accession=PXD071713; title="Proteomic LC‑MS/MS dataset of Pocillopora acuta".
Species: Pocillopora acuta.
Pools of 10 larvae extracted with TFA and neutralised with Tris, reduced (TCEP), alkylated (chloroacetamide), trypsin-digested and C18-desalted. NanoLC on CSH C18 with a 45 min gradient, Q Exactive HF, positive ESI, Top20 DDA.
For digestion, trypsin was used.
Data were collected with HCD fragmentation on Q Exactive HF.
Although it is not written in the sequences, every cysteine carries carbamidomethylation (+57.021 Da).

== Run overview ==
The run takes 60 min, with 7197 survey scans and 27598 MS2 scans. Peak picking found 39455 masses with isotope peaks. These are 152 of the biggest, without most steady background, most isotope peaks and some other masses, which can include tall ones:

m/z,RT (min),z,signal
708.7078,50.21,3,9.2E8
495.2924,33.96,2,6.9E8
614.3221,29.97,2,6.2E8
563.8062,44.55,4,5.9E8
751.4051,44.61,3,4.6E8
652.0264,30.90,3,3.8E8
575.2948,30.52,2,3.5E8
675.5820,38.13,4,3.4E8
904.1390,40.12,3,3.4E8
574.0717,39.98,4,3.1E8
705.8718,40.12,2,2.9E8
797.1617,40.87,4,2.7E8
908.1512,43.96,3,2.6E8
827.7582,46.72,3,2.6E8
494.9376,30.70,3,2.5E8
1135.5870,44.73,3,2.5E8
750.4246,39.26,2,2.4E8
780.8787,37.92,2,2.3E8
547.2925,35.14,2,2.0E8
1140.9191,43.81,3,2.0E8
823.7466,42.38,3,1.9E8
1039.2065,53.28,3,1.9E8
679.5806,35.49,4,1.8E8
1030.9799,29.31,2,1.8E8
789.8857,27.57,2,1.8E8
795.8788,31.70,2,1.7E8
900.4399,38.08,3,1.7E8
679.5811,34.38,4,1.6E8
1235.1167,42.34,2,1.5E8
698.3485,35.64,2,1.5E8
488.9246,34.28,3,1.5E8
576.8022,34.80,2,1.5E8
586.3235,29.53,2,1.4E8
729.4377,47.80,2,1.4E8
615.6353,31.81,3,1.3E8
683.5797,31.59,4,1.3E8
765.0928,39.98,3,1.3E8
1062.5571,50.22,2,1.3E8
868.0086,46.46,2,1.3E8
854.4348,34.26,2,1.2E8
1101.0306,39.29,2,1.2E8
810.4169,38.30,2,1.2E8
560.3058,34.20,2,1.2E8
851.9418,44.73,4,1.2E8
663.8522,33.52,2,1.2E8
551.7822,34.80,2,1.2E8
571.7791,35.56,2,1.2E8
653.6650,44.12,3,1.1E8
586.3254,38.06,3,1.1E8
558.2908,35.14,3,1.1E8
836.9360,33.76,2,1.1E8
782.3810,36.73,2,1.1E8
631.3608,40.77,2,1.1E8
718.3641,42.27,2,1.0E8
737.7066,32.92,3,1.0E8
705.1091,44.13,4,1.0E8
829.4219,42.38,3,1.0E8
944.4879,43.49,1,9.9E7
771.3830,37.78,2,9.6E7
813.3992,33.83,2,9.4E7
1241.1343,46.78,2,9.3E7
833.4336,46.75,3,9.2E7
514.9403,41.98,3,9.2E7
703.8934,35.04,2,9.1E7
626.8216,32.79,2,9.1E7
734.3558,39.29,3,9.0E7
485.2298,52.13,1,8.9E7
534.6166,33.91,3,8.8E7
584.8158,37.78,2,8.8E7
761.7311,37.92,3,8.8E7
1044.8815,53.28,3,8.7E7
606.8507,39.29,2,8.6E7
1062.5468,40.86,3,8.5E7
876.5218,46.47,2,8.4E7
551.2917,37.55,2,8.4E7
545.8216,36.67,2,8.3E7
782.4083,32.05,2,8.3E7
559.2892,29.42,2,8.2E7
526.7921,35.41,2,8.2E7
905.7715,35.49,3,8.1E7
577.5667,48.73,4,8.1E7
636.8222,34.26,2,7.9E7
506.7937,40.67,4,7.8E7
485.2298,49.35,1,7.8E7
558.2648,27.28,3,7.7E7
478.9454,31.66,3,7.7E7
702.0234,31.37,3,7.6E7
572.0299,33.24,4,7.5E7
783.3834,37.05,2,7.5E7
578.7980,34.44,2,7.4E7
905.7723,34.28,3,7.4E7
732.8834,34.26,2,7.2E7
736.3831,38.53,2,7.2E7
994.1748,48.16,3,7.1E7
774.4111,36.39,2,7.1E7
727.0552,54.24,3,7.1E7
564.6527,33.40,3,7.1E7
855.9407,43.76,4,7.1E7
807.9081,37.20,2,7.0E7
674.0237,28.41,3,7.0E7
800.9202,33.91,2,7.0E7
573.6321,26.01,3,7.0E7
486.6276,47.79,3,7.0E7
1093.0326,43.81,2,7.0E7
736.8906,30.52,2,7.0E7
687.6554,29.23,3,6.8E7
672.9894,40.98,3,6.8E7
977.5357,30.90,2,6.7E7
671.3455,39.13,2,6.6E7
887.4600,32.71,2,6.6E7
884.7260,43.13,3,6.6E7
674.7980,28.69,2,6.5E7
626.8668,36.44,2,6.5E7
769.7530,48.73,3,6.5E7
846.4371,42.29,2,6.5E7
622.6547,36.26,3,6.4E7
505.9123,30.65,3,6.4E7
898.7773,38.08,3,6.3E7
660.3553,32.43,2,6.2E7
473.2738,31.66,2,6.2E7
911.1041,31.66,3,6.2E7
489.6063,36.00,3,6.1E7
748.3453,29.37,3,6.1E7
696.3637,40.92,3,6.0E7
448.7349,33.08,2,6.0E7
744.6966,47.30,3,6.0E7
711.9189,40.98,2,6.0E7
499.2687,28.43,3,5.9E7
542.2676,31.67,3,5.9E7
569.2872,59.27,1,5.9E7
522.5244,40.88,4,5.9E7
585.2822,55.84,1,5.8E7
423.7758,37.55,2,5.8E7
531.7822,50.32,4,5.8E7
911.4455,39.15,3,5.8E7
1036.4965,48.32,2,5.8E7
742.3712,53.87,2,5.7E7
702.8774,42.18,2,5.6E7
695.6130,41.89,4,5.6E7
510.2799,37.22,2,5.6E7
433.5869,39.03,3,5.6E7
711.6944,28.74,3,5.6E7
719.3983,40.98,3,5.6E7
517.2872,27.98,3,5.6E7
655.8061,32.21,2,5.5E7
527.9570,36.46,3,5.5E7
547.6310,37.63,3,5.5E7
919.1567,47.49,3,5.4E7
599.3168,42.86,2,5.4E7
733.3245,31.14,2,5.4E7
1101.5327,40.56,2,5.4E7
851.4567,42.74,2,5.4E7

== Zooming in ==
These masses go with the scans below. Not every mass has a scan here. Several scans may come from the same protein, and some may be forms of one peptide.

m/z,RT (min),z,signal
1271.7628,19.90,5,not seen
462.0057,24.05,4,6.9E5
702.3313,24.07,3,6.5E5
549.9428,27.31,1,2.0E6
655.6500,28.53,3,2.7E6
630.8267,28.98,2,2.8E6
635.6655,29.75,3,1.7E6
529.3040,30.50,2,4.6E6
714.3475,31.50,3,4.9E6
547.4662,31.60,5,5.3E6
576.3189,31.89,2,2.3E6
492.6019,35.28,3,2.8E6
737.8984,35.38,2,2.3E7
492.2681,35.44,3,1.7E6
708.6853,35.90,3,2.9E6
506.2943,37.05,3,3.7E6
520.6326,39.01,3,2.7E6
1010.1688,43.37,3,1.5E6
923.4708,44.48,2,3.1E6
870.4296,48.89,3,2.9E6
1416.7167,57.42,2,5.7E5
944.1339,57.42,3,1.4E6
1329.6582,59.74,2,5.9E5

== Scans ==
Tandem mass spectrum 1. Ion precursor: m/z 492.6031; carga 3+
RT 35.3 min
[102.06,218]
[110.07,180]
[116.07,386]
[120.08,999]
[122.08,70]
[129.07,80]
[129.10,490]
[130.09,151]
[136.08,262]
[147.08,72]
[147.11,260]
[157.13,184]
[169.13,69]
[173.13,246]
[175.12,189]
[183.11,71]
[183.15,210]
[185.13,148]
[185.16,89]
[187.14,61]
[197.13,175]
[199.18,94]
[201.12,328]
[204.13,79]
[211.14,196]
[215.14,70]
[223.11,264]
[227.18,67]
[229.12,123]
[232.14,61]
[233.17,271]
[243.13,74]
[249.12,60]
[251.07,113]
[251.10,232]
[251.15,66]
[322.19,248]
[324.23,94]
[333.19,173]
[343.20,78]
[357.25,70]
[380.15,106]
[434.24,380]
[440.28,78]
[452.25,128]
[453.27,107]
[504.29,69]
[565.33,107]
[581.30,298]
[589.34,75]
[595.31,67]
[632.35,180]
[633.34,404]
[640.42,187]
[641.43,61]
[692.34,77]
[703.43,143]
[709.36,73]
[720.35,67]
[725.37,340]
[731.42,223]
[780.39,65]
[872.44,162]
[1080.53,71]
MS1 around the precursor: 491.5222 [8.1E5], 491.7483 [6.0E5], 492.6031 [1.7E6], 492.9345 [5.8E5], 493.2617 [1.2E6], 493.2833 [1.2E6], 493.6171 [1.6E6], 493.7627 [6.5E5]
Matched peaks: 175.12 -> y1, 232.14 -> y2, 333.19 -> y3, 434.24 -> y4, 581.30 -> y5, 709.36 -> y6, 1080.53 -> y9, 185.13 -> b2, 692.34 -> y6-NH3, 157.13 -> a2, 324.23 -> internal PLL, 453.27 -> internal PLLE, 102.06 -> immonium E, 120.08 -> immonium F
Candidate: IAPLLEEQFTTGR as its M+1 isotope
Confidence: 0.99
Protein: 40S ribosomal protein S8 (pdam_00013603, A0A3M6U2E3, Pocillopora damicornis)

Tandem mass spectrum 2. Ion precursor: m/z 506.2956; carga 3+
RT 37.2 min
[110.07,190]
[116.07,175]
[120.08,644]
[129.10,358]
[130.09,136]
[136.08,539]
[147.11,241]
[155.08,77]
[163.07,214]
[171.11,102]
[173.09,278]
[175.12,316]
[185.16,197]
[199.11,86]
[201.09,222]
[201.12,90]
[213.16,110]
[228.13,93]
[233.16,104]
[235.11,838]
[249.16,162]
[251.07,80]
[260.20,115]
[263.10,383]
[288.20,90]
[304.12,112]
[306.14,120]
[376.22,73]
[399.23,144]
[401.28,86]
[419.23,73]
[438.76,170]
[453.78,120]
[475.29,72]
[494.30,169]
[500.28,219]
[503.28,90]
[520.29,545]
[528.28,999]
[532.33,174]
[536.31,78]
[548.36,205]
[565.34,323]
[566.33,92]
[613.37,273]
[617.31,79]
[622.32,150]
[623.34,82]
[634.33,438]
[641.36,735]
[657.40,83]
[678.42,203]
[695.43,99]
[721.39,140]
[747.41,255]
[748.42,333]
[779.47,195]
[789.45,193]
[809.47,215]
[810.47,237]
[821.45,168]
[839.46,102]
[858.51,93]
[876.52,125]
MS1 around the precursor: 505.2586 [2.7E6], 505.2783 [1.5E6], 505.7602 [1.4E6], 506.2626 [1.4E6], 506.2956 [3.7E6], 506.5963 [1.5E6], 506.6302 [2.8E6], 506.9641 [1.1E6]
Matched peaks: 147.11 -> y1, 260.20 -> y2, 494.30 -> y4, 565.34 -> y5, 678.42 -> y6, 779.47 -> y7, 876.52 -> y8, 438.76 -> y8^2+, 399.23 -> b3, 528.28 -> b4, 641.36 -> b5, 839.46 -> b7, 129.10 -> y1-H2O, 130.09 -> y1-NH3, 858.51 -> y8-H2O, 721.39 -> b6-NH3, 821.45 -> b7-H2O, 500.28 -> a4, 613.37 -> a5, 306.14 -> internal AAY, 419.23 -> internal IAAY, 136.08 -> immonium Y
Candidate: RIEELPTIAAYLK
Confidence: 0.99
Protein: GST C-terminal domain-containing protein (pdam_00022954, A0A3M6UKI9, Pocillopora damicornis)

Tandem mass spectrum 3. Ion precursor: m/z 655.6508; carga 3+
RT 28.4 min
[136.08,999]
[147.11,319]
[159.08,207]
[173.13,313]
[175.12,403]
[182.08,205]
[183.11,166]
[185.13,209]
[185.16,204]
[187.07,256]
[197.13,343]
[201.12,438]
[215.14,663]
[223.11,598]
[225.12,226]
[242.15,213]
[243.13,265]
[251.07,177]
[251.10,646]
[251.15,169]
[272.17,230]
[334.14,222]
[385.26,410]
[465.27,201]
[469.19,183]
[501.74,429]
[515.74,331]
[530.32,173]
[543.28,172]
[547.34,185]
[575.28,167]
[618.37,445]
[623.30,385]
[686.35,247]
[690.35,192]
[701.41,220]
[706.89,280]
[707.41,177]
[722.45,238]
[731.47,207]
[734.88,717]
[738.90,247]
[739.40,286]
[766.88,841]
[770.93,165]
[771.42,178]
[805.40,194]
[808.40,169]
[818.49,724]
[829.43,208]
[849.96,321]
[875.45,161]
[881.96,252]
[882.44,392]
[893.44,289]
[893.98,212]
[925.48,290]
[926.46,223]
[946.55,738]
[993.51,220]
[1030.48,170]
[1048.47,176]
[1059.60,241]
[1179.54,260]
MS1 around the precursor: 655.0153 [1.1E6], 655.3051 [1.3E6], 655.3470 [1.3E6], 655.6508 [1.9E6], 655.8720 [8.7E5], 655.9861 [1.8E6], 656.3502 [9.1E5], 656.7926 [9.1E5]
Matched peaks: 147.11 -> y1, 690.35 -> y6, 805.40 -> y7, 1179.54 -> y11, 243.13 -> b2, 686.35 -> b6, 201.12 -> y2-NH3, 225.12 -> b2-H2O, 469.19 -> b4-NH3, 215.14 -> a2, 136.08 -> immonium Y
Candidate: LENESLVSSAEDAYTHAK as its M+1 isotope
Confidence: 0.55
Protein: mRNA (guanine-N(7))-methyltransferase (pdam_00002410, A0A3M6USU0, Pocillopora damicornis), if the peptide is right

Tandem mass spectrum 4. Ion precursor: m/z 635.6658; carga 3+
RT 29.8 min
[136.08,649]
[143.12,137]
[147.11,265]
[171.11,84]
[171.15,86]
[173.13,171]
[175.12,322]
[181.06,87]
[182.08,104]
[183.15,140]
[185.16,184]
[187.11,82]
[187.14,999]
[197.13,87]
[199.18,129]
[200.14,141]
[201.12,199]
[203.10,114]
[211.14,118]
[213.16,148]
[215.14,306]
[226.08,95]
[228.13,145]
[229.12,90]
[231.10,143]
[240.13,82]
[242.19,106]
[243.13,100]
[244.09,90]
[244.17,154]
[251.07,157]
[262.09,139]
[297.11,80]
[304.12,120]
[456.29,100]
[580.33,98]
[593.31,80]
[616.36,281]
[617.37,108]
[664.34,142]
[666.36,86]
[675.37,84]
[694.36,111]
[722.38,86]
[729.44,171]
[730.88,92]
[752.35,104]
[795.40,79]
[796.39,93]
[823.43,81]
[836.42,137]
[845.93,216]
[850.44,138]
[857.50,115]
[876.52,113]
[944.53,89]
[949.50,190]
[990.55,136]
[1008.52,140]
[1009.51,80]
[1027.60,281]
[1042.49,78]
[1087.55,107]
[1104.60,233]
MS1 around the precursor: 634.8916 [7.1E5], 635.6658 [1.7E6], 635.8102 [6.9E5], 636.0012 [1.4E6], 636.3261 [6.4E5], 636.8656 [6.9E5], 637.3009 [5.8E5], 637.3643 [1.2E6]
Matched peaks: 175.12 -> y1, 616.36 -> y5, 729.44 -> y6, 876.52 -> y7, 990.55 -> y8, 1104.60 -> y9, 666.36 -> y11^2+, 730.88 -> y12^2+, 795.40 -> y13^2+, 845.93 -> y14^2+, 215.14 -> b2, 1087.55 -> y9-NH3, 722.38 -> y12-NH3^2+, 197.13 -> b2-H2O, 187.14 -> a2
Candidate: TITEENINNFIAQNKR
Confidence: 0.99
Protein: Calsequestrin (pdam_00007984, A0A3M6U4Z1, Pocillopora damicornis)

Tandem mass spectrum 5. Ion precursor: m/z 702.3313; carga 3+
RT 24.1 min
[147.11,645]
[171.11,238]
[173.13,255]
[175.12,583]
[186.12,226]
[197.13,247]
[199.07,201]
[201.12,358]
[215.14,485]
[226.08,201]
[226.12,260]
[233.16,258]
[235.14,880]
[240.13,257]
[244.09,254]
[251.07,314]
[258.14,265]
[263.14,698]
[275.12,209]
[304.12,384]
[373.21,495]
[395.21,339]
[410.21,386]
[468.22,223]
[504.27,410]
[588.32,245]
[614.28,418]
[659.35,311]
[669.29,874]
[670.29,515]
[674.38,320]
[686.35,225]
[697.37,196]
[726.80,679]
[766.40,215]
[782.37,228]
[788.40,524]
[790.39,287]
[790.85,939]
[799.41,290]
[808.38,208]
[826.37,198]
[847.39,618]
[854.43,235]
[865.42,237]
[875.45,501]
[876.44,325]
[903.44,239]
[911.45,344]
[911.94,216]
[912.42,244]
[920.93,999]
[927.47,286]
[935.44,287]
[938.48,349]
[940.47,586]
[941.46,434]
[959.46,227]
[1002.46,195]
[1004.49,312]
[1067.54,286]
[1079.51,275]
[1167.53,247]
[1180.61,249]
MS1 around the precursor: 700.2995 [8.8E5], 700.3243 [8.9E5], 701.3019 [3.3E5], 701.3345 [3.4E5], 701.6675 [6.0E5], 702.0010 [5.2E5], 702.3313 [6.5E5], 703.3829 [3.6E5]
Matched peaks: 147.11 -> y1, 504.27 -> y4, 674.38 -> y6, 875.45 -> y8, 1004.49 -> y9, 275.12 -> b2, 588.32 -> b5, 659.35 -> b6, 788.40 -> b7, 935.44 -> b8, 468.22 -> b8^2+, 614.28 -> b10^2+, 258.14 -> y2-H2O, 790.85 -> b14-H2O^2+
Candidate: HHITVAEM[Oxidation]YESNAVDLEK as its M+3 isotope
Confidence: 0.50
Next best: HHITVAEM[Oxidation]YESN[Deamidated]AVDLEK as its M+2 isotope (prob. 0.45)
The 1 Da shift has two readings: isotope or deamidation.
Protein: Uncharacterized protein (pdam_00013107, A0A3M6TWA6, Pocillopora damicornis)

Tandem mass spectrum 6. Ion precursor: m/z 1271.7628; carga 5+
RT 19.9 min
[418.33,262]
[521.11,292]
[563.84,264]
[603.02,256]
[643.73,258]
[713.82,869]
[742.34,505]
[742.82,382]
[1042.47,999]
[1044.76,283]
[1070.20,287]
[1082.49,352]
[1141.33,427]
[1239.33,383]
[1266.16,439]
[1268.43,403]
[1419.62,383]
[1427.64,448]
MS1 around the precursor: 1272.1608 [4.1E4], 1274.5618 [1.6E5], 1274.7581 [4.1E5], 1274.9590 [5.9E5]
Matched peaks: none made
Candidate: none found

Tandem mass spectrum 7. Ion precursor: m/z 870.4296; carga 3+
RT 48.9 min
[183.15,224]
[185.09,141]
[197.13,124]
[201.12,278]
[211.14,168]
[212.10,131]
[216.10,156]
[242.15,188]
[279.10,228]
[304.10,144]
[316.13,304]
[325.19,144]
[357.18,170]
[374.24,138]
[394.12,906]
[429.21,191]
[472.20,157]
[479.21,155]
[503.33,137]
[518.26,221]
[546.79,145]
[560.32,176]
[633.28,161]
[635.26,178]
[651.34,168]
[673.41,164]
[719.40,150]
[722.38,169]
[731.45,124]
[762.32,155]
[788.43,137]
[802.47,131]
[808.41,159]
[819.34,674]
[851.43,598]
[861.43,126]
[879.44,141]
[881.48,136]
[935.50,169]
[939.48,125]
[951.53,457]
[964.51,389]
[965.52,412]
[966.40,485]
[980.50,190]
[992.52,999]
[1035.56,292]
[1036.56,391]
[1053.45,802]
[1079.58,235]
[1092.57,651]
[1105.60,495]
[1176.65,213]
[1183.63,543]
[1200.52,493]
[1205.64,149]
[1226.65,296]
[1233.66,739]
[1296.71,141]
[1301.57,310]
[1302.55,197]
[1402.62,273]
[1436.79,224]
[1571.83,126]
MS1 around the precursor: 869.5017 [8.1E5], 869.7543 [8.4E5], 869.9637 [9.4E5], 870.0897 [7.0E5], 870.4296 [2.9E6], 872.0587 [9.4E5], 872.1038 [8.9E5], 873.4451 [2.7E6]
Matched peaks: 518.26 -> y4, 633.28 -> y5, 762.32 -> y6, 819.34 -> y7, 966.40 -> y8, 1053.45 -> y9, 1200.52 -> y10, 1301.57 -> y11, 1402.62 -> y12, 201.12 -> b2, 651.34 -> b6, 722.38 -> b7, 851.43 -> b8, 964.51 -> b9, 1035.56 -> b10, 1092.57 -> b11, 546.79 -> b11^2+, 1205.64 -> b12, 242.15 -> internal IAG, 965.52 -> b9 M+1, 1036.56 -> b10 M+1
Candidate: SIVHDVAEIAGLTTFSFGEDEVDR as its M+2 isotope
Confidence: 0.99
Protein: R3H domain-containing protein (pdam_00005206, A0A3M6T4X1, Pocillopora damicornis)

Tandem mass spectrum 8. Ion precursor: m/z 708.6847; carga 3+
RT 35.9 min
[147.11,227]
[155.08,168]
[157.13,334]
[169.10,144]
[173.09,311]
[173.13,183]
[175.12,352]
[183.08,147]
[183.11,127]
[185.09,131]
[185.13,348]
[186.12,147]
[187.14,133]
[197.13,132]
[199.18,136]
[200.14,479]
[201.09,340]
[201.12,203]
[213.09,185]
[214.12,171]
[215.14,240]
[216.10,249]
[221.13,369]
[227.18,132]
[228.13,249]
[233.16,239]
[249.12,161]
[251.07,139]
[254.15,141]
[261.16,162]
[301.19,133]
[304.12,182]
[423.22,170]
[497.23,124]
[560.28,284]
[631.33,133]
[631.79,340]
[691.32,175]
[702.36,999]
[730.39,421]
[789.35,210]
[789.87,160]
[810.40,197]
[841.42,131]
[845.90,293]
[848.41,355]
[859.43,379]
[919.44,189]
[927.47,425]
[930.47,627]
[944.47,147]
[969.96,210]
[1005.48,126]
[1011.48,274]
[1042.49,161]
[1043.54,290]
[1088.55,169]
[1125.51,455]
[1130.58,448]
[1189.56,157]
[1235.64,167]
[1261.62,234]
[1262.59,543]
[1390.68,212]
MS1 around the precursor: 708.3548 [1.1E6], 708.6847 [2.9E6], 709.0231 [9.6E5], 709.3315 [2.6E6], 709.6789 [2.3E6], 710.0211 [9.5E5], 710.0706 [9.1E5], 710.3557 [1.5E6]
Matched peaks: 175.12 -> y1, 848.41 -> y7, 1011.48 -> y8, 1125.51 -> y9, 1262.59 -> y10, 631.79 -> y10^2+, 789.35 -> y13^2+, 845.90 -> y14^2+, 919.44 -> y15^2+, 969.96 -> y16^2+, 1005.48 -> y17^2+, 185.13 -> b2, 497.23 -> y8-H2O^2+, 157.13 -> a2
Candidate: LATFIDTVHNYSETLNER as its M+1 isotope
Confidence: 0.99
Protein: Uroporphyrinogen decarboxylase (pdam_00012249, A0A3M6TJD6, Pocillopora damicornis)

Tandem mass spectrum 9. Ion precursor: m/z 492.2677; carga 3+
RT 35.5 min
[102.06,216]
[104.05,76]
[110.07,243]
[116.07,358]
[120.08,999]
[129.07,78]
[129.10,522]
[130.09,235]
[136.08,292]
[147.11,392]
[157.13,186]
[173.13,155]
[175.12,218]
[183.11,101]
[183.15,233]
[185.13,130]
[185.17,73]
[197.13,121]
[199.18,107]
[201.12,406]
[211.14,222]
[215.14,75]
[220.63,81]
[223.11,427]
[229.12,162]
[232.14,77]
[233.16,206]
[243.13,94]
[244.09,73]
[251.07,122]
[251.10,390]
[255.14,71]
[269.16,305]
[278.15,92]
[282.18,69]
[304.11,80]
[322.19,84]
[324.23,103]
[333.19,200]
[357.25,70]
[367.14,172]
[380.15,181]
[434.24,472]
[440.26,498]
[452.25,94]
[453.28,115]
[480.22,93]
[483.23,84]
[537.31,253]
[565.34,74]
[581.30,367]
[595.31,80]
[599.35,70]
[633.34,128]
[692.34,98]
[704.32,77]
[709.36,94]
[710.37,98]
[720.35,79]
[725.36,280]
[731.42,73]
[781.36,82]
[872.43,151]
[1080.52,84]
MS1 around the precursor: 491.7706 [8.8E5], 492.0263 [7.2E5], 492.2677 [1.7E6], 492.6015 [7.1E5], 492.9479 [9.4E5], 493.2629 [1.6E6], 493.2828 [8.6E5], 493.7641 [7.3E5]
Matched peaks: 175.12 -> y1, 232.14 -> y2, 333.19 -> y3, 434.24 -> y4, 581.30 -> y5, 709.36 -> y6, 1080.52 -> y9, 185.13 -> b2, 282.18 -> b3, 692.34 -> y6-NH3, 157.13 -> a2, 324.23 -> internal PLL, 710.37 -> internal PLLEEQ, 102.06 -> immonium E, 120.08 -> immonium F
Candidate: IAPLLEEQFTTGR
Confidence: 0.99
Protein: 40S ribosomal protein S8 (pdam_00013603, A0A3M6U2E3, Pocillopora damicornis)

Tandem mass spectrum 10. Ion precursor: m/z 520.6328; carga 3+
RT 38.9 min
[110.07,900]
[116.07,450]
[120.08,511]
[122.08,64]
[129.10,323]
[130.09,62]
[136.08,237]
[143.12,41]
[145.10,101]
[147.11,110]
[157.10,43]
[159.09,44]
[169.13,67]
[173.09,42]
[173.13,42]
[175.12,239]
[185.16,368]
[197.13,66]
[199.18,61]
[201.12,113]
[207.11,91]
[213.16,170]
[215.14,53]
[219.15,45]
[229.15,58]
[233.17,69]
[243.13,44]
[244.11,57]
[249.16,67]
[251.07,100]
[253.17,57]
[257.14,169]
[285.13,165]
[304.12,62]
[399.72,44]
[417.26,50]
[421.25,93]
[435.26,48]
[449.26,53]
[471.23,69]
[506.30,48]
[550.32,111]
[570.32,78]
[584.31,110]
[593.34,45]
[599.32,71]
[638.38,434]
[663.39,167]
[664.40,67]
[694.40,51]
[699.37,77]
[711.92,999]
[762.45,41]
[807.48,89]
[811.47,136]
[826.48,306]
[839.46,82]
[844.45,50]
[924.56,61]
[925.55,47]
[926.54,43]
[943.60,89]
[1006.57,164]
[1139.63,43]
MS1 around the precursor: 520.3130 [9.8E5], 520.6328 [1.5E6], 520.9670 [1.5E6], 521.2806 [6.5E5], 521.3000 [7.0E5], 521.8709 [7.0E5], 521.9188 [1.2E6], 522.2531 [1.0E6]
Matched peaks: 175.12 -> y1, 421.25 -> y3, 663.39 -> y5, 762.45 -> y6, 1006.57 -> y8, 638.38 -> y10^2+, 711.92 -> y11^2+, 285.13 -> b2, 399.72 -> b6^2+, 449.26 -> b7^2+, 1139.63 -> b9, 570.32 -> b9^2+, 257.14 -> a2, 185.16 -> internal VL-CO, 213.16 -> internal VL, 215.14 -> internal LE-CO, 243.13 -> internal LE, 417.26 -> internal FIR, 110.07 -> immonium H, 120.08 -> immonium F
Candidate: HFIRPFVLEVFR
Confidence: 0.99
Protein: Uncharacterized protein (pdam_00000747, A0A3M6TVN0, Pocillopora damicornis)

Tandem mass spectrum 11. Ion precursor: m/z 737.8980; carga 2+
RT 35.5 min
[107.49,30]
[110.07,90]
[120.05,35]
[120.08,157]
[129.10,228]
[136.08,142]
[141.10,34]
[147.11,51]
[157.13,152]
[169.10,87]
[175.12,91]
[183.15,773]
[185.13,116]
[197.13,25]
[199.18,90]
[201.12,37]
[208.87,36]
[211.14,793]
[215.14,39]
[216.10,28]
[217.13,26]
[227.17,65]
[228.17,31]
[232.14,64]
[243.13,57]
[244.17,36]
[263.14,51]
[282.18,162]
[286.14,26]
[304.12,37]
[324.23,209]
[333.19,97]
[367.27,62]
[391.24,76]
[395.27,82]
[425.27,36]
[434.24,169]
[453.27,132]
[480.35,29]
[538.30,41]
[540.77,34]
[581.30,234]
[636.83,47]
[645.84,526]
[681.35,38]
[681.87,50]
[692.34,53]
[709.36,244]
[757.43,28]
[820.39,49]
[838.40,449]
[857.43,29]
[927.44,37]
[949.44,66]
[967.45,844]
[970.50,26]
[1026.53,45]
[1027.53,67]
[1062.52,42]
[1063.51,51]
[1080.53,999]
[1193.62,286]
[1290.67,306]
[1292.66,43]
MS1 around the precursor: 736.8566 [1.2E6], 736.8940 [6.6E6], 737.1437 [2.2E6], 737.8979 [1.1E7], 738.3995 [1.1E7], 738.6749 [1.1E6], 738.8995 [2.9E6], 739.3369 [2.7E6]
The same neutral mass as scan 9, at another charge and at about the same time. Shared peaks include scan 9's b3, y1, y2, y3, y4, y5, y6 and y9.
Matched peaks: 175.12 -> y1, 232.14 -> y2, 333.19 -> y3, 434.24 -> y4, 581.30 -> y5, 709.36 -> y6, 838.40 -> y7, 967.45 -> y8, 1080.53 -> y9, 540.77 -> y9^2+, 1193.62 -> y10, 1290.67 -> y11, 645.84 -> y11^2+, 681.35 -> y12^2+, 185.13 -> b2, 282.18 -> b3, 395.27 -> b4, 692.34 -> y6-NH3, 820.39 -> y7-H2O, 949.44 -> y8-H2O, 1062.52 -> y9-H2O, 1063.51 -> y9-NH3, 636.83 -> y11-H2O^2+, 157.13 -> a2, 367.27 -> a4, 141.10 -> internal AP-CO, 169.10 -> internal AP, 183.15 -> internal PL-CO, 199.18 -> internal LL-CO, 211.14 -> internal PL, 215.14 -> internal LE-CO, 227.17 -> internal LL, 243.13 -> internal LE, 324.23 -> internal PLL, 453.27 -> internal PLLE, 120.08 -> immonium F
Candidate: IAPLLEEQFTTGR
Confidence: 0.99
Protein: 40S ribosomal protein S8 (pdam_00013603, A0A3M6U2E3, Pocillopora damicornis)

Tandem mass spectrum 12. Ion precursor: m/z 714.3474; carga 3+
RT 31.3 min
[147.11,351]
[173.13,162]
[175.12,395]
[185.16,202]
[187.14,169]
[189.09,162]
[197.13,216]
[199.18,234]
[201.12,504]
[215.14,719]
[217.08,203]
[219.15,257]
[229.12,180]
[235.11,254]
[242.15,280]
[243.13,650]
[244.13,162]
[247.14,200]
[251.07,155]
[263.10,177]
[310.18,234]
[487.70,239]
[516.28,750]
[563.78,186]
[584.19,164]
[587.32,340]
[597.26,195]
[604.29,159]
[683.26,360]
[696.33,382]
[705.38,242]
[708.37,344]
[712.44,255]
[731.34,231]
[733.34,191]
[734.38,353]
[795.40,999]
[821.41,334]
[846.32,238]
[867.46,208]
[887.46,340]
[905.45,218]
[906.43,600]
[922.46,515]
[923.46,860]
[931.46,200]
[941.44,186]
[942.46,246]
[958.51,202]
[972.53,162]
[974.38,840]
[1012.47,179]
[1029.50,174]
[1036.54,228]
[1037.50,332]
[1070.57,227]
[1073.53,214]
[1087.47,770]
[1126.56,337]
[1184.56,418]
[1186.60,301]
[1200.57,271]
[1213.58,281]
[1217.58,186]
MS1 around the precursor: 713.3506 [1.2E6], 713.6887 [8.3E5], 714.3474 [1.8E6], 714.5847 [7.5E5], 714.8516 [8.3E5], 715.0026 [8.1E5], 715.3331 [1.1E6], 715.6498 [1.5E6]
Matched peaks: none made
Candidate: unknown
A peptide near this m/z would explain some peaks: LEFDTSFAPNTGK, charge 2, m/z 713.85; its peaks: 147.11 -> y1, 243.13 -> b2, 516.28 -> y5, 734.38 -> y7, 821.41 -> y8, 922.46 -> y9, 1184.56 -> y11

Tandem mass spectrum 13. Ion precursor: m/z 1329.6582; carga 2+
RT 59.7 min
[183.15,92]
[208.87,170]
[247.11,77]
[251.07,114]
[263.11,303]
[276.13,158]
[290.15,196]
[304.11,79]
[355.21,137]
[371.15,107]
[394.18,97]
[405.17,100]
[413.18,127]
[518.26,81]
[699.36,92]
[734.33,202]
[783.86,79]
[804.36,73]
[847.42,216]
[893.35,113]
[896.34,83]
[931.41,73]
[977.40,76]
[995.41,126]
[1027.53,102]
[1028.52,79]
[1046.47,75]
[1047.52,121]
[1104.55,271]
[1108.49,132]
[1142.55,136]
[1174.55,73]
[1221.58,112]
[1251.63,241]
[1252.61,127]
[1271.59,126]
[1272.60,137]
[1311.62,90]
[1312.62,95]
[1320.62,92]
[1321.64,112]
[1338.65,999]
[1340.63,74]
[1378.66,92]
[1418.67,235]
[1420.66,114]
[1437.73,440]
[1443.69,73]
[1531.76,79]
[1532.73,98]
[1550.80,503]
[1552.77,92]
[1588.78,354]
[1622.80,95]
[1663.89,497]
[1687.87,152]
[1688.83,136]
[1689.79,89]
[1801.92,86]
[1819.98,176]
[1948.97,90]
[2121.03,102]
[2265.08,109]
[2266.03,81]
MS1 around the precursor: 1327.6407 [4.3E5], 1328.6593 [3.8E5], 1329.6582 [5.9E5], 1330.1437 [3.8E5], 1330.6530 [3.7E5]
Matched peaks: 290.15 -> y2, 405.17 -> y3, 518.26 -> y4, 734.33 -> y6, 847.42 -> y7, 1047.52 -> y9, 1104.55 -> y10, 1251.63 -> y11, 1338.65 -> y12, 1437.73 -> y13, 1550.80 -> y14, 1663.89 -> y15, 1819.98 -> y17, 1552.77 -> b15, 1321.64 -> y12-NH3, 2121.03 -> b21-H2O
Candidate: FVMGSGEEGVILVSFGSILSEIDDR as its M+2 isotope
Confidence: 0.99
Protein: UDP-glycosyltransferases domain-containing protein (PMEA_00010475, A0AAU9VQ92, Pocillopora meandrina)

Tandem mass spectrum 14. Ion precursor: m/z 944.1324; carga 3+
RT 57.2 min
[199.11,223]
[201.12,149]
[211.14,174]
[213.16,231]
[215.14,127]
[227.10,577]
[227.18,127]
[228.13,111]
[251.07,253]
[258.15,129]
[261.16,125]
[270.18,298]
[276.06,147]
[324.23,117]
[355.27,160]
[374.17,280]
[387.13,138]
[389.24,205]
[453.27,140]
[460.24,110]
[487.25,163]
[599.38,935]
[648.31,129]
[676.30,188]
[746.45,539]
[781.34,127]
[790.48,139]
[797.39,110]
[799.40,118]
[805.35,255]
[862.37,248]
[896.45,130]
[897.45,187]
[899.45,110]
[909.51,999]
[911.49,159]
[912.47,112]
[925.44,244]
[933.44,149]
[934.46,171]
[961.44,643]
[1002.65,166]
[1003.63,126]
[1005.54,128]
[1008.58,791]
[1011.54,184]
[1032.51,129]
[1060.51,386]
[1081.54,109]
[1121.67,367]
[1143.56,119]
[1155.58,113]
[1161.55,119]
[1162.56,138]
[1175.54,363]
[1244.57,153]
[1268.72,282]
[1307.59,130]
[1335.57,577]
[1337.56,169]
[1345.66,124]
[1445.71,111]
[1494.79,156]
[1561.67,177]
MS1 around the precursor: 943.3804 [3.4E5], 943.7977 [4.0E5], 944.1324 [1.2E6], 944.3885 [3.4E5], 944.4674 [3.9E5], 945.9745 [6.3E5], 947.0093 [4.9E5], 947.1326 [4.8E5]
Matched peaks: 389.24 -> y3, 599.38 -> y5, 746.45 -> y6, 909.51 -> y7, 1008.58 -> y8, 1121.67 -> y9, 1268.72 -> y10, 676.30 -> b5, 805.35 -> b6, 862.37 -> b7, 961.44 -> b8, 1060.51 -> b9, 1175.54 -> b10, 1335.57 -> b11, 1561.67 -> b13, 781.34 -> b13^2+, 258.15 -> y2-H2O, 1032.51 -> a9, 199.11 -> internal PE-CO, 211.14 -> internal PL, 213.16 -> internal LV, 227.10 -> internal PE, 227.18 -> internal LL, 261.16 -> internal FL, 276.06 -> internal DC, 324.23 -> internal PLL, 374.17 -> internal PEF, 387.13 -> internal CPE, 453.27 -> internal PLLE
Candidate: YDFHLEGVVDCPEFLVYFPLLEK as its M+1 isotope
Confidence: 0.99
Protein: mRNA (guanine-N(7))-methyltransferase (pdam_00002410, A0A3M6USU0, Pocillopora damicornis)

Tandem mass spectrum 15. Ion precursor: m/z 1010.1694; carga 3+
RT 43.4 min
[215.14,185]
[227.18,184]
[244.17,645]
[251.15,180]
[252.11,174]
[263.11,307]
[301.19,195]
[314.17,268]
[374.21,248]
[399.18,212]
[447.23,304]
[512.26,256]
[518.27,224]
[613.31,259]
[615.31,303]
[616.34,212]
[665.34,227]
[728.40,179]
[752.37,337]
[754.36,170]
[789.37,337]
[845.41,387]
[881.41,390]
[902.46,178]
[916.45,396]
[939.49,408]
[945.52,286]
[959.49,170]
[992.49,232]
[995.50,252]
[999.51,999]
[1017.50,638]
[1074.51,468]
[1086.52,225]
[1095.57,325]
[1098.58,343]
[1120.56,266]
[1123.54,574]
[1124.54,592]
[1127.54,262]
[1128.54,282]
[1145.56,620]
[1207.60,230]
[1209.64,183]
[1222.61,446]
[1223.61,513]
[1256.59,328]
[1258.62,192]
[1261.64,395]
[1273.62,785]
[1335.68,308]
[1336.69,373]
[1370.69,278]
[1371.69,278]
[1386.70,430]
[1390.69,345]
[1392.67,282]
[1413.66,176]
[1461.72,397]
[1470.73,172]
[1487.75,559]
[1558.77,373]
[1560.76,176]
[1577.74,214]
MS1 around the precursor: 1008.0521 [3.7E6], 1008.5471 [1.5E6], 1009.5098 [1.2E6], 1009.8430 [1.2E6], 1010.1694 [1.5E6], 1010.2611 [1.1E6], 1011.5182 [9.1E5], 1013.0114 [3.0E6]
Matched peaks: 244.17 -> y2, 1120.56 -> y10, 1370.69 -> y12, 1207.60 -> y22^2+, 252.11 -> b3, 399.18 -> b4, 512.26 -> b5, 613.31 -> b6, 1392.67 -> b14-H2O, 1371.69 -> y12 M+1
Candidate: GHGFITPDDGGKDIFVHISDIEGEFVPK as its M+2 isotope
Confidence: 0.75
Protein: CSD domain-containing protein (pdam_00004525, A0A3M6V2E1, Pocillopora damicornis), if the peptide is right

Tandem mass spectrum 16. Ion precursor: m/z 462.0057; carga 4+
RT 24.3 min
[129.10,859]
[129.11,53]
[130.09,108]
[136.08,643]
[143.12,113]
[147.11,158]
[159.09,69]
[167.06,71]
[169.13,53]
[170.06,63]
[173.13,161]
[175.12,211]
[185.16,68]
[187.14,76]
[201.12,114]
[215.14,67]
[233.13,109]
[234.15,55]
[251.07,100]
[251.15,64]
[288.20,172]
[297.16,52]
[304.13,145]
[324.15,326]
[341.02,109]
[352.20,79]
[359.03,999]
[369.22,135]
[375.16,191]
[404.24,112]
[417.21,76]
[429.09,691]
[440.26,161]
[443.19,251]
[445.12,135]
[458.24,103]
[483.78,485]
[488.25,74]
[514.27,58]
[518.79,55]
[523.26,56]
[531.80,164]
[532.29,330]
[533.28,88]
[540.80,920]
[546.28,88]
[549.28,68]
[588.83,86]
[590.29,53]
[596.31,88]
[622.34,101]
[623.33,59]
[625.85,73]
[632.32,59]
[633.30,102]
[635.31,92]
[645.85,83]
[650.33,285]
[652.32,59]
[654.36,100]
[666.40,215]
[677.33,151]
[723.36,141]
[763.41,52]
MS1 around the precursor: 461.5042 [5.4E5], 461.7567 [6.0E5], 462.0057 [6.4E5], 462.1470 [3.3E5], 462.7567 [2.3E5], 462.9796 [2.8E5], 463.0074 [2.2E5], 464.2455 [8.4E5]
Matched peaks: 175.12 -> y1, 369.22 -> y3, 666.40 -> y6, 440.26 -> y8^2+, 483.78 -> y9^2+, 540.80 -> y10^2+, 625.85 -> y12^2+, 654.36 -> y13^2+, 297.16 -> b5^2+, 650.33 -> b6, 763.41 -> b7, 352.20 -> y3-NH3, 531.80 -> y10-H2O^2+, 532.29 -> y10-NH3^2+, 588.83 -> y11-NH3^2+, 645.85 -> y13-NH3^2+, 632.32 -> b6-H2O, 633.30 -> b6-NH3, 375.16 -> internal PYGG, 488.25 -> internal PYGGL, 129.11 -> immonium R, 136.08 -> immonium Y
Candidate: KFPYGGLNSGRPVTPPR as its M+2 isotope
Confidence: 0.99
Protein: Serine/threonine-protein phosphatase (pdam_00003687, A0A3M6UEC5, Pocillopora damicornis)

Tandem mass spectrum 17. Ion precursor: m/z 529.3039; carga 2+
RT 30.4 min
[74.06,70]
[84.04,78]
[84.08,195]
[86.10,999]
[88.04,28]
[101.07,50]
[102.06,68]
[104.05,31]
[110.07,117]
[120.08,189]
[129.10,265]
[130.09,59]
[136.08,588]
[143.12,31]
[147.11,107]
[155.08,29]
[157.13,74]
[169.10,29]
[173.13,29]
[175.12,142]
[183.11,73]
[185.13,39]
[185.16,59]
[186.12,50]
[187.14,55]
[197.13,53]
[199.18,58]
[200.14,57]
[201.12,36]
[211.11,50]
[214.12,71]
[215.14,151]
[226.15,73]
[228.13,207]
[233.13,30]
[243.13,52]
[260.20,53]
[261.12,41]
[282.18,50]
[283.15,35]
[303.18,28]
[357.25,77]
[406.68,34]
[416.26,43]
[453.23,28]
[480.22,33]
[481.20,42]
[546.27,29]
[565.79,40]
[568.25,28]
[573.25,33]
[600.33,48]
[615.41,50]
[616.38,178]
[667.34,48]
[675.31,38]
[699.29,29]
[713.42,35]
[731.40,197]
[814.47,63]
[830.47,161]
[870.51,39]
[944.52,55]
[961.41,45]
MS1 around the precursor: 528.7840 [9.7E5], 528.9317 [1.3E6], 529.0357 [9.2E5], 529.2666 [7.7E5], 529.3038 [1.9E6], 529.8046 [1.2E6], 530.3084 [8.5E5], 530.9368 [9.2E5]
Matched peaks: 175.12 -> y1, 303.18 -> y2, 416.26 -> y3, 616.38 -> y5, 731.40 -> y6, 830.47 -> y7, 944.52 -> y8, 228.13 -> b2, 211.11 -> b2-NH3, 200.14 -> a2, 84.04 -> immonium Q-NH3, 86.10 -> immonium L/I, 88.04 -> immonium D, 101.07 -> immonium Q
Candidate: LNVDSIIQR
Confidence: 0.99
Protein: Serine/threonine-protein phosphatase (pdam_00003687, A0A3M6UEC5, Pocillopora damicornis)

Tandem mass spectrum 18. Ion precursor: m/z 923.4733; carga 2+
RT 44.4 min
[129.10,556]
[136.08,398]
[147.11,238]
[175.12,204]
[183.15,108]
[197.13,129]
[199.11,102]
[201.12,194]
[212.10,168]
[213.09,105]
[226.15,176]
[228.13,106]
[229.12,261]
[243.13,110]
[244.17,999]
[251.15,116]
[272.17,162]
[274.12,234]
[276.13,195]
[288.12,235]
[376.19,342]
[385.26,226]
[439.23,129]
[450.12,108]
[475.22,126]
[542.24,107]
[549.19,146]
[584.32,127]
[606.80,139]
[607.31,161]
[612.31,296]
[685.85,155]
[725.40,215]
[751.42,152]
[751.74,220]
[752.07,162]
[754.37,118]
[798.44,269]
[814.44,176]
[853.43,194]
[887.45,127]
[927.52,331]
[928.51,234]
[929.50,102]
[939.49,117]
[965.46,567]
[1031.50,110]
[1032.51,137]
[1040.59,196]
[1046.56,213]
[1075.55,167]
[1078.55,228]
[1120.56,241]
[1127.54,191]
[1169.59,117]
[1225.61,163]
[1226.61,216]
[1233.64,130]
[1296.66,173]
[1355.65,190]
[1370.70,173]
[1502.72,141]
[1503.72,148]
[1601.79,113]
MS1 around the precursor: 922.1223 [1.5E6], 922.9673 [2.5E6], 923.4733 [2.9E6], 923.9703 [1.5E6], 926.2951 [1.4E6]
Matched peaks: 147.11 -> y1, 244.17 -> y2, 1120.56 -> y10, 1233.64 -> y11, 1370.70 -> y12, 685.85 -> y12^2+, 229.12 -> b2, 376.19 -> b3, 612.31 -> b5, 725.40 -> b6, 1169.59 -> b10, 1226.61 -> b11, 1355.65 -> b12, 1502.72 -> b13, 1601.79 -> b14, 129.10 -> y1-H2O, 226.15 -> y2-H2O, 201.12 -> a2, 584.32 -> a5, 1503.72 -> b13 M+1
Candidate: DIFVHISDIEGEFVPK as its M+1 isotope
Confidence: 0.99
Protein: CSD domain-containing protein (pdam_00004525, A0A3M6V2E1, Pocillopora damicornis)

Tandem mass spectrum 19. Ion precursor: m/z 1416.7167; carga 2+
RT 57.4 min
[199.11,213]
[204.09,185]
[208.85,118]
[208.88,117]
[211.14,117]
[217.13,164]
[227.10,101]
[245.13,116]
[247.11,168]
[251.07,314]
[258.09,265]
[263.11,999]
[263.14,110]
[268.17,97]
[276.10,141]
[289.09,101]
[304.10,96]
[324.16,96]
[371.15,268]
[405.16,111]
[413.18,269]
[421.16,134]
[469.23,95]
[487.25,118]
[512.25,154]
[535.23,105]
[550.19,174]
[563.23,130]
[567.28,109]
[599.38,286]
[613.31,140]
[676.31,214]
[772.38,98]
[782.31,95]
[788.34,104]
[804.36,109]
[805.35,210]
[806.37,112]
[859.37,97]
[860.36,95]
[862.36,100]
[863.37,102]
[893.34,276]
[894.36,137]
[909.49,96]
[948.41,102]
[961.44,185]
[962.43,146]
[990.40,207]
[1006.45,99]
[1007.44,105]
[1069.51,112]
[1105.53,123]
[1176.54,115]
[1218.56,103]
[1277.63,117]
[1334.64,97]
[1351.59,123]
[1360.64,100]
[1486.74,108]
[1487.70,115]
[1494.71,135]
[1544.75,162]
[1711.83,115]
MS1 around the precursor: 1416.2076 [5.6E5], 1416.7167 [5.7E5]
Matched peaks: 599.38 -> y5, 909.49 -> y7, 563.23 -> b4, 676.31 -> b5, 805.35 -> b6, 961.44 -> b8, 1277.63 -> b21^2+, 535.23 -> a4
Candidate: YDFHLEGVVDCPEFLVYFPLLEK as its M+3 isotope
Confidence: 0.75
Protein: mRNA (guanine-N(7))-methyltransferase (pdam_00002410, A0A3M6USU0, Pocillopora damicornis), if the peptide is right

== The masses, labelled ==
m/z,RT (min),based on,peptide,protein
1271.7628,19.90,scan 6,unknown,-
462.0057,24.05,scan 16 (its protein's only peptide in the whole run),KFPYGGLNSGRPVTPPR as its M+2 isotope,Serine/threonine-protein phosphatase (A0A3M6UEC5) (rests on one peptide)
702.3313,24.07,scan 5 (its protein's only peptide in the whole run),HHITVAEM[Oxidation]YESNAVDLEK as its M+3 isotope (uncertain),Uncharacterized protein (A0A3M6TWA6) (rests on one peptide)
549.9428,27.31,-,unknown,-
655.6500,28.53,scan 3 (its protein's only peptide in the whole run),LENESLVSSAEDAYTHAK as its M+1 isotope (uncertain),"mRNA (guanine-N(7))-methyltransferase (A0A3M6USU0), if the peptide is right (rests on one peptide)"
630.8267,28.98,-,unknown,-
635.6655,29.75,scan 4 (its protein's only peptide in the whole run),TITEENINNFIAQNKR,Calsequestrin (A0A3M6U4Z1) (rests on one peptide)
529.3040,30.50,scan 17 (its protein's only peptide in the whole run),LNVDSIIQR,Serine/threonine-protein phosphatase (A0A3M6UEC5) (rests on one peptide)
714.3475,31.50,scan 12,unknown,-
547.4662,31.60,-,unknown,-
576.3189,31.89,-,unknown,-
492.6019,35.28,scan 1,IAPLLEEQFTTGR as its M+1 isotope,40S ribosomal protein S8 (A0A3M6U2E3)
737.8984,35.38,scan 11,IAPLLEEQFTTGR,40S ribosomal protein S8 (A0A3M6U2E3)
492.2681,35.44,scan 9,IAPLLEEQFTTGR,40S ribosomal protein S8 (A0A3M6U2E3)
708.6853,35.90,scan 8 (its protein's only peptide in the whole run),LATFIDTVHNYSETLNER as its M+1 isotope,Uroporphyrinogen decarboxylase (A0A3M6TJD6) (rests on one peptide)
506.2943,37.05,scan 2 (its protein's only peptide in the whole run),RIEELPTIAAYLK,GST C-terminal domain-containing protein (A0A3M6UKI9) (rests on one peptide)
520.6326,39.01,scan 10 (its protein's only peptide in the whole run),HFIRPFVLEVFR,Uncharacterized protein (A0A3M6TVN0) (rests on one peptide)
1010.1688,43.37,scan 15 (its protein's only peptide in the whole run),GHGFITPDDGGKDIFVHISDIEGEFVPK as its M+2 isotope (uncertain),"CSD domain-containing protein (A0A3M6V2E1), if the peptide is right (rests on one peptide)"
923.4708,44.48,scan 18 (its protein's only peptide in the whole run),DIFVHISDIEGEFVPK as its M+1 isotope,CSD domain-containing protein (A0A3M6V2E1) (rests on one peptide)
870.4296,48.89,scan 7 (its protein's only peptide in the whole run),SIVHDVAEIAGLTTFSFGEDEVDR as its M+2 isotope,R3H domain-containing protein (A0A3M6T4X1) (rests on one peptide)
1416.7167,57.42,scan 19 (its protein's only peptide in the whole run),YDFHLEGVVDCPEFLVYFPLLEK as its M+3 isotope (uncertain),"mRNA (guanine-N(7))-methyltransferase (A0A3M6USU0), if the peptide is right (rests on one peptide)"
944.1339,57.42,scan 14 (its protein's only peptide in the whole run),YDFHLEGVVDCPEFLVYFPLLEK as its M+1 isotope,mRNA (guanine-N(7))-methyltransferase (A0A3M6USU0) (rests on one peptide)
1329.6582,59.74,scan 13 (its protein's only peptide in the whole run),FVMGSGEEGVILVSFGSILSEIDDR as its M+2 isotope,UDP-glycosyltransferases domain-containing protein (A0AAU9VQ92) (rests on one peptide)

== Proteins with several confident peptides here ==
- Scans 16 and 17: 2 peptides of Serine/threonine-protein phosphatase (pdam_00003687, A0A3M6UEC5, Pocillopora damicornis). These scans cover residues 7-15 and 303-319 of its 329 residues.